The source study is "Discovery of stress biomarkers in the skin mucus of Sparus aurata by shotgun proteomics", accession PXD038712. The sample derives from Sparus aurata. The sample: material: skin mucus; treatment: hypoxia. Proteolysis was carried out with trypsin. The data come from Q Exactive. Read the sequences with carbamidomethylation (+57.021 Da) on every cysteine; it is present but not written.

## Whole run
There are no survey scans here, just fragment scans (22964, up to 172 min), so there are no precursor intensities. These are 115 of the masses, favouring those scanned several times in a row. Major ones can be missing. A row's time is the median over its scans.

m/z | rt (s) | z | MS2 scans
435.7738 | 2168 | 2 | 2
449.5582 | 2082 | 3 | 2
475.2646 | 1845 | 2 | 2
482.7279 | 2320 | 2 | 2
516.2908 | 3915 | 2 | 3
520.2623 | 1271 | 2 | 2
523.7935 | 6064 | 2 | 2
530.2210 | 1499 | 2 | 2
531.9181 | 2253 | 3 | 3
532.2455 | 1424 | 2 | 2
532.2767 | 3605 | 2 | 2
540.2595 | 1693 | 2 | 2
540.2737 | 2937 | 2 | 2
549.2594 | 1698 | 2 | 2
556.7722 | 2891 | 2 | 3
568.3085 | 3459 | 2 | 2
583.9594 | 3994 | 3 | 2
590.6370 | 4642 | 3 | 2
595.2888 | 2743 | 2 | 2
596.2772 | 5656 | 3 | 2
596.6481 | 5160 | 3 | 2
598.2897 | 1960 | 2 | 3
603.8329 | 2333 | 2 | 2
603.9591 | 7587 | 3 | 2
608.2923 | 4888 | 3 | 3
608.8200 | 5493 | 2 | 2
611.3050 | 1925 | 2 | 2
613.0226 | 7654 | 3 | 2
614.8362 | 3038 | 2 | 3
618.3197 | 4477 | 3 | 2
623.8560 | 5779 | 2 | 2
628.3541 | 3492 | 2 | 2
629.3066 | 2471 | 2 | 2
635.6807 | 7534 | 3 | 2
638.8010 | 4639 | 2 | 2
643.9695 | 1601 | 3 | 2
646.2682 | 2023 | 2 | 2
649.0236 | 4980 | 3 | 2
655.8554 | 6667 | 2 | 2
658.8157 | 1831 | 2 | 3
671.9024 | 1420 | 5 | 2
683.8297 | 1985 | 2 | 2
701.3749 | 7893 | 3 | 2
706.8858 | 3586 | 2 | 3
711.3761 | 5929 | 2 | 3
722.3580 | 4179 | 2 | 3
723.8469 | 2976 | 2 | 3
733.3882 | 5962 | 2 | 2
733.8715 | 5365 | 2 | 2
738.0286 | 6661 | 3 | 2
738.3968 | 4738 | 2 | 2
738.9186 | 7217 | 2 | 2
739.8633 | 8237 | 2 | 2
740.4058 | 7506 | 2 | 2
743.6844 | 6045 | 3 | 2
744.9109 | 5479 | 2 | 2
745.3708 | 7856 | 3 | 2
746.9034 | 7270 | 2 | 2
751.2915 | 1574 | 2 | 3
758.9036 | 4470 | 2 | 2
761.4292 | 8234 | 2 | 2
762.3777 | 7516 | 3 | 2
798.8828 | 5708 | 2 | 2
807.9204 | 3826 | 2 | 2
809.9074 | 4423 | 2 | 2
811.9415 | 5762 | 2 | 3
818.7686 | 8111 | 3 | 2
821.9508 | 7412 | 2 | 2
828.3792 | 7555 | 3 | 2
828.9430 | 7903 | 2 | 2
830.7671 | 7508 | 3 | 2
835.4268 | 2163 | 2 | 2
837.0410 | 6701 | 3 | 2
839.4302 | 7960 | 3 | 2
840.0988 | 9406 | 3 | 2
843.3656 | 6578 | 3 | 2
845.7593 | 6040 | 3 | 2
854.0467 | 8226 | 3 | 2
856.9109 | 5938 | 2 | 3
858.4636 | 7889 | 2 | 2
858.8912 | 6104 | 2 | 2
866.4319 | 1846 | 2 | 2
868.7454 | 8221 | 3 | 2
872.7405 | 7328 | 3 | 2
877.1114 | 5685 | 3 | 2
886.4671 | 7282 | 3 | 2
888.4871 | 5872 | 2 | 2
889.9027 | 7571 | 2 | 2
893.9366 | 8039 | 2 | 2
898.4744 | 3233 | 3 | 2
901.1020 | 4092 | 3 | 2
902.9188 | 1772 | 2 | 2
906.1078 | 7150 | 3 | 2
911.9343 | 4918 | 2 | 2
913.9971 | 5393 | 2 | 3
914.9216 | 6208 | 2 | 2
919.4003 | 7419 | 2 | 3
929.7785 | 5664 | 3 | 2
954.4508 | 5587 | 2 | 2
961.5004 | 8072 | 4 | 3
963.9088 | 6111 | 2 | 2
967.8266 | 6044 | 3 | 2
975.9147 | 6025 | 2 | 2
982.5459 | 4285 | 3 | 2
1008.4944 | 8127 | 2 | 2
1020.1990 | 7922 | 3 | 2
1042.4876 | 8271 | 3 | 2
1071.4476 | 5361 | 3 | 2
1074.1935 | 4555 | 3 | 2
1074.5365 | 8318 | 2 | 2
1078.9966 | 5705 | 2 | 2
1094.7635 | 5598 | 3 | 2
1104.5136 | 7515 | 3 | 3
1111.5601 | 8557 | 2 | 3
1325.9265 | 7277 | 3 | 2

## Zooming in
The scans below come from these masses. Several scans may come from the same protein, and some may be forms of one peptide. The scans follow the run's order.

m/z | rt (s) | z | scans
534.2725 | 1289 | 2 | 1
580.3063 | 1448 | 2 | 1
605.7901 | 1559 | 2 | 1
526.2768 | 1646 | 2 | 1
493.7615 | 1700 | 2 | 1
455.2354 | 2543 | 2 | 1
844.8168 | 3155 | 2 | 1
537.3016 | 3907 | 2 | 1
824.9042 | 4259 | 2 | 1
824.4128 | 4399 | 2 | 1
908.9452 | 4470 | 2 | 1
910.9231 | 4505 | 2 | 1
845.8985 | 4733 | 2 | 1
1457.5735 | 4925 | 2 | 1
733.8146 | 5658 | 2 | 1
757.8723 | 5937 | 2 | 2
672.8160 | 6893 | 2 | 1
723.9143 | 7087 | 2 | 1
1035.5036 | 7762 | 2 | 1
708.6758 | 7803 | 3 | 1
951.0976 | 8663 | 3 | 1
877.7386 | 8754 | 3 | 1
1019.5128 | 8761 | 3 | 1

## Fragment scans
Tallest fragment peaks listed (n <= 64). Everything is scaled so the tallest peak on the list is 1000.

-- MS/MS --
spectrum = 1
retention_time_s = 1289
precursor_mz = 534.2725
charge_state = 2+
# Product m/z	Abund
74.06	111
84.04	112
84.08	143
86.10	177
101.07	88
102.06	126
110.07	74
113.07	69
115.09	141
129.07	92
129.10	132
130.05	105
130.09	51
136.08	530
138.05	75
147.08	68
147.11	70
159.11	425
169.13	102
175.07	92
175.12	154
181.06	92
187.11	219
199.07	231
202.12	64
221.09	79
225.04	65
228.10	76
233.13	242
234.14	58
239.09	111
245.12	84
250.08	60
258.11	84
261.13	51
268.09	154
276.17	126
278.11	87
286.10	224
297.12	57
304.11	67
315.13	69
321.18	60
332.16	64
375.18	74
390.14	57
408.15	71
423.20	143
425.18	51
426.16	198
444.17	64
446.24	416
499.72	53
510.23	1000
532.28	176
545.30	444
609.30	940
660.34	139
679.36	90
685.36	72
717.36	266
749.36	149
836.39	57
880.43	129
Likeliest peptide: M[Oxidation]LQASSISSK
Confidence: highly likely
Protein: Desmoplakin (DSP, A0A671Y523)
Interpreted peaks:
y1: 147.11
y2: 234.14
y3: 321.18
y7: 679.36
b2: 261.13
y1-H2O: 129.10
y1-NH3: 130.09
a2: 233.13
immonium Q-NH3: 84.04
immonium K-NH3: 84.08
immonium L/I: 86.10
immonium Q: 101.07

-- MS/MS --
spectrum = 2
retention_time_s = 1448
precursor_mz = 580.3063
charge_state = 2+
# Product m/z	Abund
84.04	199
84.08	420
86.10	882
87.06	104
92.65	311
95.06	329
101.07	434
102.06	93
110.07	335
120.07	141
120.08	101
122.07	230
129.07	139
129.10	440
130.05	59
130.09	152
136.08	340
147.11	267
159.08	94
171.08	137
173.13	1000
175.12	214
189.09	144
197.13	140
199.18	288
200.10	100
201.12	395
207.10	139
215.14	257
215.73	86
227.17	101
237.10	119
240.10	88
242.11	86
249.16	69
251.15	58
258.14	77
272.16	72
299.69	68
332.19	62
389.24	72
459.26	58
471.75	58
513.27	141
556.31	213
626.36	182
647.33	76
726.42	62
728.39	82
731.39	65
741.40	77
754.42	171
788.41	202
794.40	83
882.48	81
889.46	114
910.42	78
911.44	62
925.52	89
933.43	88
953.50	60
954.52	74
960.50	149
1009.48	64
Likeliest peptide: LRDQLQQAST
Confidence: almost certain
Protein: Tetratricopeptide repeat protein 27 (TTC27, A0A671V743)
Interpreted peaks:
y1: 120.07
y2: 207.10
y6: 647.33
b4: 513.27
b5: 626.36
b6: 754.42
b7: 882.48
y1-H2O: 102.06
y2-H2O: 189.09
a6: 726.42
immonium Q-NH3: 84.04
immonium L/I: 86.10
immonium Q: 101.07

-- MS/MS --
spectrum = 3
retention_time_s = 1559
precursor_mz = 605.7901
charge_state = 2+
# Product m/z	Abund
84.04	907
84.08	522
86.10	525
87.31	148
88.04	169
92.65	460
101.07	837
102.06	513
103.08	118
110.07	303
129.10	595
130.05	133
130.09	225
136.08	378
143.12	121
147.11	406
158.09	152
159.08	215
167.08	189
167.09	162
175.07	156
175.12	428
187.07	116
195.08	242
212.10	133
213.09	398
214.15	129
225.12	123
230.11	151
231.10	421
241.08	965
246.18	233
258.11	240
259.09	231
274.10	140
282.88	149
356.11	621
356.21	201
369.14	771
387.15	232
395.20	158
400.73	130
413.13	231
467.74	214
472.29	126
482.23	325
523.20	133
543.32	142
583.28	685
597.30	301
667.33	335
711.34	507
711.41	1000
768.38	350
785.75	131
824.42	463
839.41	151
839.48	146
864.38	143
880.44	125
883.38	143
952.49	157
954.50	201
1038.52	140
Likeliest peptide: EEQLQTSGYR
Confidence: almost certain
Protein: Sortilin (SORT1, A0A671TGC7)
Interpreted peaks:
y1: 175.12
y3: 395.20
y4: 482.23
y5: 583.28
y6: 711.34
y7: 824.42
y8: 952.49
b2: 259.09
b3: 387.15
y1-NH3: 158.09
y8-H2O^2: 467.74
b2-H2O: 241.08
b3-H2O: 369.14
a1: 102.06
a2: 231.10
immonium E-H2O: 84.04
immonium L/I: 86.10
immonium Q: 101.07
immonium Y: 136.08
Apparently also in the isolation window: QEDGAPAAPISR (2+), giving b2 258.11, y4 472.29, y5 543.32, y7 711.41, y9 839.48, y10 954.50

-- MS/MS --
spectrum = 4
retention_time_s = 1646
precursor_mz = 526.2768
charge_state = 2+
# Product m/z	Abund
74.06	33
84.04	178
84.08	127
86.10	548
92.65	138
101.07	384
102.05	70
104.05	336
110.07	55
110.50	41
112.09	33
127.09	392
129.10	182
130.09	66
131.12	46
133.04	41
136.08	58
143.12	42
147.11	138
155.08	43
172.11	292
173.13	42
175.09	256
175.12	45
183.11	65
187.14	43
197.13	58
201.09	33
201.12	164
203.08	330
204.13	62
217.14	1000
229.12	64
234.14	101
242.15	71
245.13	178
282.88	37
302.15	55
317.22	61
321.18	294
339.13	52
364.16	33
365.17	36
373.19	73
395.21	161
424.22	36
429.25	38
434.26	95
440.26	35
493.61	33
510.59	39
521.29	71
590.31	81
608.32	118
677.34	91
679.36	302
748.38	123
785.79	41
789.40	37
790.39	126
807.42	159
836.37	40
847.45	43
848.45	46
Relative to scan 1, the neutral mass is about 15.99 Da lighter. The peaks in common include that scan's y1, y2, y3 and y7. Moved by the same mass: that scan's b2 to 245.13.
Likeliest peptide: MLQASSISSK
Confidence: almost certain
Protein: Desmoplakin (DSP, A0A671Y523)
Interpreted peaks:
y1: 147.11
y2: 234.14
y3: 321.18
y4: 434.26
y5: 521.29
y6: 608.32
y7: 679.36
y8: 807.42
b2: 245.13
b3: 373.19
y1-H2O: 129.10
y1-NH3: 130.09
y6-H2O: 590.31
y8-H2O: 789.40
y8-NH3: 790.39
y8-H2O^2: 395.21
a2: 217.14
internal SI-CO: 173.13
internal SI-H2O: 183.11
internal SI: 201.12
internal LQ: 242.15
immonium Q-NH3: 84.04
immonium K-NH3: 84.08
immonium L/I: 86.10
immonium Q: 101.07
immonium M: 104.05

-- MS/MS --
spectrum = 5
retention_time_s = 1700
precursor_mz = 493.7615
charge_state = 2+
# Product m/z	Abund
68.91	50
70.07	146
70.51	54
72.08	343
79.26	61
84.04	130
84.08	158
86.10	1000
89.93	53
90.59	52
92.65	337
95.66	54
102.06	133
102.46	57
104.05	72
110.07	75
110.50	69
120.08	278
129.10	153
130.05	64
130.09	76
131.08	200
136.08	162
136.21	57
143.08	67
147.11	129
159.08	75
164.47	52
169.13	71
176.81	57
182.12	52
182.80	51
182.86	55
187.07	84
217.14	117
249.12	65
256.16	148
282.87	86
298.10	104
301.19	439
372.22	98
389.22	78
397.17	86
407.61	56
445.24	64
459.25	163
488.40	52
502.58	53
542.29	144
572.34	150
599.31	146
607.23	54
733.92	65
Likeliest peptide: AAIMGPPGSGK at M+1
Confidence: highly likely
Protein: GTP:AMP phosphotransferase AK3, mitochondrial (AK4, A0A671VDT3)
Interpreted peaks:
y1: 147.11
y5: 445.24
y6: 542.29
y7: 599.31
b2: 143.08
b3: 256.16
y1-H2O: 129.10
y1-NH3: 130.09
immonium P: 70.07
immonium K-NH3: 84.08
immonium L/I: 86.10
immonium M: 104.05

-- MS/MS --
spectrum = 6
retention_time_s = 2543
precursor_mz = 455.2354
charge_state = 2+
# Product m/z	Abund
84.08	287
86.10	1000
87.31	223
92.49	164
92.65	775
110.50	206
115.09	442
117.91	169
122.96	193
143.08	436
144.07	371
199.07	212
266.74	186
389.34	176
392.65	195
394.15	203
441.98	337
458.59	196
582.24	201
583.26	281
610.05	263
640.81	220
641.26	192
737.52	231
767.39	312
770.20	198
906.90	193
Likeliest peptide: AAALCFTR
Confidence: highly likely
Protein: a variant or close relative of Phospholipase A2 (LOC115582202, A0A671U6S1)
Interpreted peaks:
y4: 583.26
y6: 767.39
b2: 143.08
a2: 115.09
immonium L/I: 86.10

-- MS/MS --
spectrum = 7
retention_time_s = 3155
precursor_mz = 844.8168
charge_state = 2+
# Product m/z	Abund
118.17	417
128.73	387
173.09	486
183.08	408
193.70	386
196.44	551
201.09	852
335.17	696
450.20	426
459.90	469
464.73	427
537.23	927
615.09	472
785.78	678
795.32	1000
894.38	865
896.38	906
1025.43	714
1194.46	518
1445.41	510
Likeliest peptide: EAMDGCMVEESN[Deamidated]GMK
Confidence: almost certain
Protein: Desmoplakin (DSP, A0A671Y523)
Interpreted peaks:
y3: 335.17
y4: 450.20
y5: 537.23
y7: 795.32
y8: 894.38
y9: 1025.43
b2: 201.09
b2-H2O: 183.08
a2: 173.09

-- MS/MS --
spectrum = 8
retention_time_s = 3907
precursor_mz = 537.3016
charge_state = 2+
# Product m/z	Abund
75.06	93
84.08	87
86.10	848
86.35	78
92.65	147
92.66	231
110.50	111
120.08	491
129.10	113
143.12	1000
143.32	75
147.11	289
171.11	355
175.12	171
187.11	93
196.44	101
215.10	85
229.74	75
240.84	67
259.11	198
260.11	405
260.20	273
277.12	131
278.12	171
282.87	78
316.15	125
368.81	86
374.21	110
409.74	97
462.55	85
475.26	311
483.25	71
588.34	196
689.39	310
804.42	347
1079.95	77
Likeliest peptide: GIVDTLTAQR
Confidence: almost certain
Protein: Desmoplakin (DSP, A0A671Y523)
Interpreted peaks:
y1: 175.12
y3: 374.21
y4: 475.26
y5: 588.34
y6: 689.39
y7: 804.42
b2: 171.11
a2: 143.12
internal VD-CO: 187.11
internal VD: 215.10
internal VDT: 316.15
immonium L/I: 86.10

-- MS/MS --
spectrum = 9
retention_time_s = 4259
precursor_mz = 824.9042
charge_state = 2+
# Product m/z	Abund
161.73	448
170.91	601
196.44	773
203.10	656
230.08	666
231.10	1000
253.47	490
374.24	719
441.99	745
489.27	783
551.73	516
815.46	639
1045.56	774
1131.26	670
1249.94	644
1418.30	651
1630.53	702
Likeliest peptide: SNDSSLTEVNLN[Deamidated]NIK
Confidence: highly likely
Protein: Tropomodulin 2 (TMOD3, A0A671XXZ7)
Interpreted peaks:
y3: 374.24
y4: 489.27
y7: 815.46
y9: 1045.56

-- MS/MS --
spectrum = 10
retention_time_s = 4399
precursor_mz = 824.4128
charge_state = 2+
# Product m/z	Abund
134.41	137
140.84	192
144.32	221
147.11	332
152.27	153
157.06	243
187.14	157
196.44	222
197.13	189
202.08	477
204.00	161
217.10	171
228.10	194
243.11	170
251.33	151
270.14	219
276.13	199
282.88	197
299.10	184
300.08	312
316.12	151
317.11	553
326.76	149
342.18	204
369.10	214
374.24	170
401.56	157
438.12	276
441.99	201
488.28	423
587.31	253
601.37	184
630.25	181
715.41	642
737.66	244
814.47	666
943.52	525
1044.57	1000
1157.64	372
Relative to scan 9, this peptide measures about 0.98 Da lighter. The peaks in common include that scan's y3. Moved by the same mass: that scan's y4 to 488.28, y7 to 814.47, y9 to 1044.57.
Likeliest peptide: SNDSSLTEVNLNNIK
Confidence: almost certain
Protein: Tropomodulin 2 (TMOD3, A0A671XXZ7)
Interpreted peaks:
y1: 147.11
y3: 374.24
y4: 488.28
y5: 601.37
y6: 715.41
y7: 814.47
y8: 943.52
y9: 1044.57
y10: 1157.64
b2: 202.08
b3: 317.11
b3-H2O: 299.10
b3-NH3: 300.08
internal NLN: 342.18

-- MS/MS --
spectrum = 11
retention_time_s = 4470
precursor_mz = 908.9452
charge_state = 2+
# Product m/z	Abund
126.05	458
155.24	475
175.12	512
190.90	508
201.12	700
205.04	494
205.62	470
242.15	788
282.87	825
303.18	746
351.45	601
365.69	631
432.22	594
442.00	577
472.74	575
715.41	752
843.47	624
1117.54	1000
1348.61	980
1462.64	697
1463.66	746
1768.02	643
Likeliest peptide: GALINCANCQGLLEQR
Confidence: almost certain
Protein: Zgc:85932 (zgc:85932, A0A671WES0)
Interpreted peaks:
y1: 175.12
y2: 303.18
y3: 432.22
y6: 715.41
y7: 843.47
y9: 1117.54
y11: 1348.61
y12: 1462.64
b3: 242.15

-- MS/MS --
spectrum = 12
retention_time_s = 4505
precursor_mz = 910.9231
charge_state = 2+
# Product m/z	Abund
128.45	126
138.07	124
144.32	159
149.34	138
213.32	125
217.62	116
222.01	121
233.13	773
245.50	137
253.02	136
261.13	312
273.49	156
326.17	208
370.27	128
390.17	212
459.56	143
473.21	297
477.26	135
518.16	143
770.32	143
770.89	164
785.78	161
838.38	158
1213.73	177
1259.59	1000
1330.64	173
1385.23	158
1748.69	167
Likeliest peptide: M[Oxidation]IETAPWGDDQATIEK
Confidence: highly likely
Protein: Desmoplakin (DSP, A0A671Y523)
Interpreted peaks:
y11: 1259.59
y12: 1330.64
b2: 261.13
b3: 390.17
b3-CH4SO: 326.17
b4-H2O: 473.21
a2: 233.13

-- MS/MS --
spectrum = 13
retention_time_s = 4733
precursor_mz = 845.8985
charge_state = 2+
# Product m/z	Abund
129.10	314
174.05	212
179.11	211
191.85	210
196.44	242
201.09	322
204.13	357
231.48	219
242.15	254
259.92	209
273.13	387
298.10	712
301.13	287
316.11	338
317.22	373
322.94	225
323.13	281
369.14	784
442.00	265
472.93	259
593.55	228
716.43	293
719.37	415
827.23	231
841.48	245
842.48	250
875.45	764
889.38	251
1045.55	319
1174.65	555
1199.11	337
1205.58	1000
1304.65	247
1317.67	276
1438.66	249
Likeliest peptide: EGEAVCDDVATQVLGK
Confidence: highly likely
Protein: 5'-3' exoribonuclease 1 (XRN1, A0A671WIT7)
Interpreted peaks:
y2: 204.13
y3: 317.22
y7: 716.43
y10: 1045.55
y11: 1205.58
y12: 1304.65
b3: 316.11
y1-H2O: 129.10
b3-H2O: 298.10
b4-H2O: 369.14

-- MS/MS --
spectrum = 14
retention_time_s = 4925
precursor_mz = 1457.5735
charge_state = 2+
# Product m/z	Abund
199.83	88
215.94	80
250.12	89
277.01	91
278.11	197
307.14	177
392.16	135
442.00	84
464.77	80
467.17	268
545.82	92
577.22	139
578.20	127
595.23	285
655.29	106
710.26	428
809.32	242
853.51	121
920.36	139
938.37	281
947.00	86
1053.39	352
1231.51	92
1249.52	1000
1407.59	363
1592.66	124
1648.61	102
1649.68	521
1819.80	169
Likeliest peptide: YNNYGCYCGLGGQGTPVDEVDQCCK
Confidence: almost certain
Protein: a variant or close relative of Phospholipase A2 (LOC115582202, A0A671U6S1)
Interpreted peaks:
y2: 307.14
y3: 467.17
y4: 595.23
y5: 710.26
y6: 809.32
y7: 938.37
y8: 1053.39
y10: 1249.52
y12: 1407.59
y14: 1592.66
y15: 1649.68
y17: 1819.80
b2: 278.11
b3: 392.16
y4-H2O: 577.22
y4-NH3: 578.20
y7-H2O: 920.36
y10-H2O: 1231.51
b15-NH3: 1648.61
a2: 250.12
internal PVDEVD: 655.29

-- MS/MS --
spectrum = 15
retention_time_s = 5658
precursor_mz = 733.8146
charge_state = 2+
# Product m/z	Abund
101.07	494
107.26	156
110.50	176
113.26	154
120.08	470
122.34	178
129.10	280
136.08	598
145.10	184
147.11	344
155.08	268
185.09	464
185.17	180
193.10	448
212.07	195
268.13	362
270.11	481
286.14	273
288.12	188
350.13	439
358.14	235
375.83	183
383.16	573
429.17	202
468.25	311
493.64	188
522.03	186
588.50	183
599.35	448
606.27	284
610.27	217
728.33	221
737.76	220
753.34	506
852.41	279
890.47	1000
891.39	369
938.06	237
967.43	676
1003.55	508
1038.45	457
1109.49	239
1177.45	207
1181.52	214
Likeliest peptide: DNQAFYEMSSFK
Confidence: almost certain
Protein: Phosphoinositide phospholipase C (PLCD1, A0A671XE11)
Interpreted peaks:
y1: 147.11
y4: 468.25
y6: 728.33
y7: 891.39
y8: 1038.45
y9: 1109.49
b3: 358.14
b4: 429.17
y1-H2O: 129.10
y10-H2O^2: 610.27
b2-H2O: 212.07
immonium Q: 101.07
immonium F: 120.08
immonium Y: 136.08

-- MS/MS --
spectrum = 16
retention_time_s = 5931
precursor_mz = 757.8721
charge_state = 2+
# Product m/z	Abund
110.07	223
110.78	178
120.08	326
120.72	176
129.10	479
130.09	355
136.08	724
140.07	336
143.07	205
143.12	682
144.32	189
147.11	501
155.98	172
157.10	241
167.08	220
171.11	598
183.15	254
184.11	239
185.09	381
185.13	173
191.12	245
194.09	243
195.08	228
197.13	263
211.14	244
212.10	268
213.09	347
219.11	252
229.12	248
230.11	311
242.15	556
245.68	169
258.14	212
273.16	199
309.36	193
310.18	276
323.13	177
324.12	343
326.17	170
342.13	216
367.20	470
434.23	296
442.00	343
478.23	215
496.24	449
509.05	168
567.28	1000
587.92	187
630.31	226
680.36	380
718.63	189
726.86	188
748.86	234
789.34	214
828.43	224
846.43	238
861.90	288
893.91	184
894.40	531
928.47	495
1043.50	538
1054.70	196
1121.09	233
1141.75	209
Likeliest peptide: QTELDTFIAEGYK
Confidence: almost certain
Protein: BAR/IMD domain-containing adapter protein 2 (BAIAP2, A0A671Z0D5)
Interpreted peaks:
y1: 147.11
y2: 310.18
y3: 367.20
y4: 496.24
y5: 567.28
y6: 680.36
y8: 928.47
y9: 1043.50
b2: 230.11
y1-H2O: 129.10
y1-NH3: 130.09
y4-H2O: 478.23
b2-H2O: 212.10
b2-NH3: 213.09
b3-NH3: 342.13
parent-H2O^2: 748.86
immonium F: 120.08
immonium Y: 136.08

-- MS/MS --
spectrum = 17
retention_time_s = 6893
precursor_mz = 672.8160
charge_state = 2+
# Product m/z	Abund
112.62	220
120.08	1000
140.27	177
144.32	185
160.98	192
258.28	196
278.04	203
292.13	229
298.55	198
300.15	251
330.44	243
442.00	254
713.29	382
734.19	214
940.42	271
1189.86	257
Likeliest peptide: SGFLNIDEYMR
Confidence: highly likely
Protein: Protein phosphatase 1B (ppm1bb, A0A671YVI7)
Interpreted peaks:
y5: 713.29
y7: 940.42
b3: 292.13
immonium F: 120.08

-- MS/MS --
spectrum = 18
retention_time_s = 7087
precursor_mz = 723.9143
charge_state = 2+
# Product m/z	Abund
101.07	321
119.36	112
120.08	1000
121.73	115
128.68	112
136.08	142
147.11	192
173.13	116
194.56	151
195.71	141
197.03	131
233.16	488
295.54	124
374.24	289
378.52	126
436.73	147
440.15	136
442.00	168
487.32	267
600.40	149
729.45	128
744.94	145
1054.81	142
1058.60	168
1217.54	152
Likeliest peptide: FLQSELEIINLK
Confidence: almost certain
Protein: Desmoplakin (DSP, A0A671Y523)
Interpreted peaks:
y1: 147.11
y3: 374.24
y4: 487.32
y5: 600.40
y6: 729.45
y9: 1058.60
a2: 233.16
immonium Q: 101.07
immonium F: 120.08

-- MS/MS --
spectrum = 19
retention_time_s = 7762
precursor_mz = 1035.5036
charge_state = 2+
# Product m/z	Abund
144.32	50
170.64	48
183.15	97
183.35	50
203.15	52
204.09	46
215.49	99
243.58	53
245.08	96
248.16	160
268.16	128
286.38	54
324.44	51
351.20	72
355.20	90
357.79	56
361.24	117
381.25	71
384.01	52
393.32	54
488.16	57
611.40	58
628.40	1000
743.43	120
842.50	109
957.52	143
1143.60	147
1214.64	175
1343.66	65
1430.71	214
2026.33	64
Likeliest peptide: DEQGPISEAWDVDPGLITK
Confidence: almost certain
Protein: Striatin (STRN, A0A671UC45)
Interpreted peaks:
y2: 248.16
y3: 361.24
y6: 628.40
y7: 743.43
y8: 842.50
y9: 957.52
y10: 1143.60
y11: 1214.64
y13: 1430.71
b2: 245.08
internal GPI: 268.16
internal GPIS: 355.20
internal PGLI: 381.25

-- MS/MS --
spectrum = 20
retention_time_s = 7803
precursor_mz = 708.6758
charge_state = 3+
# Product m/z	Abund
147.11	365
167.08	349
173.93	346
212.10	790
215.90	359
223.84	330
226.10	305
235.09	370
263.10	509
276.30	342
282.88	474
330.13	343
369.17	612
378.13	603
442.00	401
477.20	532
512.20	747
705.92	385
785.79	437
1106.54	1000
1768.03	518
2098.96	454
Likeliest peptide: no confident match

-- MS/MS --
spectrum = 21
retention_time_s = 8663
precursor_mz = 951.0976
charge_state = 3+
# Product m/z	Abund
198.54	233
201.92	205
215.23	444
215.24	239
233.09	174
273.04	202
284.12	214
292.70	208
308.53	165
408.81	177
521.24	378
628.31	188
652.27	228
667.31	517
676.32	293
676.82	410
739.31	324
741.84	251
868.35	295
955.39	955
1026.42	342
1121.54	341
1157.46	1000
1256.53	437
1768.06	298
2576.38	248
Likeliest peptide: MVLHGGGPATEAETMLVMASESMDQMK
Confidence: highly likely
Protein: Desmoplakin (DSP, A0A671Y523)
Interpreted peaks:
y4: 521.24
y5: 652.27
y6: 739.31
y7: 868.35
y8: 955.39
y9: 1026.42
y10: 1157.46
y11: 1256.53
b12: 1121.54
b14^2: 676.32
b15^2: 741.84
b14-H2O^2: 667.31
internal TM: 233.09
b14^2 13C: 676.82

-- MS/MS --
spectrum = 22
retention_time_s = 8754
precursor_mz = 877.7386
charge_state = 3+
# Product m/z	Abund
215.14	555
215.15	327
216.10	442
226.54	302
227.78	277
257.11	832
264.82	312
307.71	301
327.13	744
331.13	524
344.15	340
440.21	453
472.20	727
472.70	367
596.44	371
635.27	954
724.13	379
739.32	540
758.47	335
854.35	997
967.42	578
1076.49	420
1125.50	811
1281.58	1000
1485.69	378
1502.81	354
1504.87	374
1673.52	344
Likeliest peptide: [Acetyl]-VDSQYYLPNDIGVSALDCGEAFR
Confidence: highly likely
Protein: Dipeptidyl peptidase 3 (DPP3, A0A671VN76)
Interpreted peaks:
y6: 739.32
y7: 854.35
y8: 967.42
y10: 1125.50
y12: 1281.58
b2: 257.11
b3: 344.15
b4: 472.20
b5: 635.27
internal SQ: 216.10
internal PND: 327.13
internal DSQ: 331.13
internal LPND: 440.21

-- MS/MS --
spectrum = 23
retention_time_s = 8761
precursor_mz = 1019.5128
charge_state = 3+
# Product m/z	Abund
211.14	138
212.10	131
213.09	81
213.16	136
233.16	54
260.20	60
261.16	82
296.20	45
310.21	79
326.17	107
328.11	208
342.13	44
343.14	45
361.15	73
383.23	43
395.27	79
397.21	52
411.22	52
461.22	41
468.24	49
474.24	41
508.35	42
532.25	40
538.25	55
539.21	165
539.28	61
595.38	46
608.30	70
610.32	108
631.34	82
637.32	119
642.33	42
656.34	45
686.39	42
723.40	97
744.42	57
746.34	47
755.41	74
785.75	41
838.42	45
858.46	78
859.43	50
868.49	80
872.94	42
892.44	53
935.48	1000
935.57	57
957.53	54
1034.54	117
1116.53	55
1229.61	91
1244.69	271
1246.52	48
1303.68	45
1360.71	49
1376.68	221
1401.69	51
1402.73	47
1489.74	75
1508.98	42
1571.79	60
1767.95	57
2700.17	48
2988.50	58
Likeliest peptide: VLLSICSLLCDPNPDDPLVPDIAQTYK
Confidence: highly likely
Protein: E2 ubiquitin-conjugating enzyme (UBE2D1, A0A671YZP1)
Interpreted peaks:
y3: 411.22
y4: 539.28
y5: 610.32
y6: 723.40
y7: 838.42
y8: 935.48
y8^2: 468.24
y9: 1034.54
y11: 1244.69
y14: 1571.79
b2: 213.16
b6: 686.39
b4-H2O: 395.27
b5-H2O: 508.35
b7-H2O: 755.41
b8-H2O: 868.49
internal PL: 211.14
internal PN: 212.10
internal DP: 213.09
internal PLV: 310.21
internal DPL: 326.17
internal PDD: 328.11
internal SIC-H2O: 343.14
internal SIC: 361.15
internal PDIA: 397.21
internal LSIC: 474.24
internal PDDPL: 538.25
internal PNPDD: 539.21
internal PDDPLV: 637.32

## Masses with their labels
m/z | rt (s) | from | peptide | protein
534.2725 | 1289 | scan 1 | M[Oxidation]LQASSISSK | DSP
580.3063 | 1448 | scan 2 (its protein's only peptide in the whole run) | LRDQLQQAST | TTC27 (rests on one peptide)
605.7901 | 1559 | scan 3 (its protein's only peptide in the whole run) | EEQLQTSGYR | SORT1 (rests on one peptide)
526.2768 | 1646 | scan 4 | MLQASSISSK | DSP
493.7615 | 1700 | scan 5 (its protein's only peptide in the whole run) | AAIMGPPGSGK at M+1 | AK4 (rests on one peptide)
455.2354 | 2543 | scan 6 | AAALCFTR | a variant or close relative of Phospholipase A2 (A0A671U6S1)
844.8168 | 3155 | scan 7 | EAMDGCMVEESN[Deamidated]GMK | DSP
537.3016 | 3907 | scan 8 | GIVDTLTAQR | DSP
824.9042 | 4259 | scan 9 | SNDSSLTEVNLN[Deamidated]NIK | TMOD3
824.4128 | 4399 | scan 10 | SNDSSLTEVNLNNIK | TMOD3
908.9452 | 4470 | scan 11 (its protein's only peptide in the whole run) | GALINCANCQGLLEQR | Zgc:85932 (A0A671WES0) (rests on one peptide)
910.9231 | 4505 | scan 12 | M[Oxidation]IETAPWGDDQATIEK | DSP
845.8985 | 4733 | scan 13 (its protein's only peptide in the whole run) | EGEAVCDDVATQVLGK | XRN1 (rests on one peptide)
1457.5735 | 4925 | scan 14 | YNNYGCYCGLGGQGTPVDEVDQCCK | a variant or close relative of Phospholipase A2 (A0A671U6S1)
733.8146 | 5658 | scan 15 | DNQAFYEMSSFK | PLCD1
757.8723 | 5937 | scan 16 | QTELDTFIAEGYK | BAIAP2
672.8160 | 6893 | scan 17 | SGFLNIDEYMR | ppm1bb
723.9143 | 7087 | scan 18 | FLQSELEIINLK | DSP
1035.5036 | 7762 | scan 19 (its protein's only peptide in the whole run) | DEQGPISEAWDVDPGLITK | STRN (rests on one peptide)
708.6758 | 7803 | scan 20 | unlabelled | -
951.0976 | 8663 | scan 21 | MVLHGGGPATEAETMLVMASESMDQMK | DSP
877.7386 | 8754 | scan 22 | [Acetyl]-VDSQYYLPNDIGVSALDCGEAFR | DPP3
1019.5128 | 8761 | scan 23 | VLLSICSLLCDPNPDDPLVPDIAQTYK | UBE2D1

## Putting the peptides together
- Scans 1, 4, 7, 8, 12, 18 and 21: 6 peptides of Desmoplakin (DSP, A0A671Y523). These scans cover residues 104-130, 198-213, 749-760, 2487-2496 and 2634-2658 of its 2715 residues.
- Scans 6 and 14: 2 peptides of Phospholipase A2 (LOC115582202, A0A671U6S1) or of its close relatives.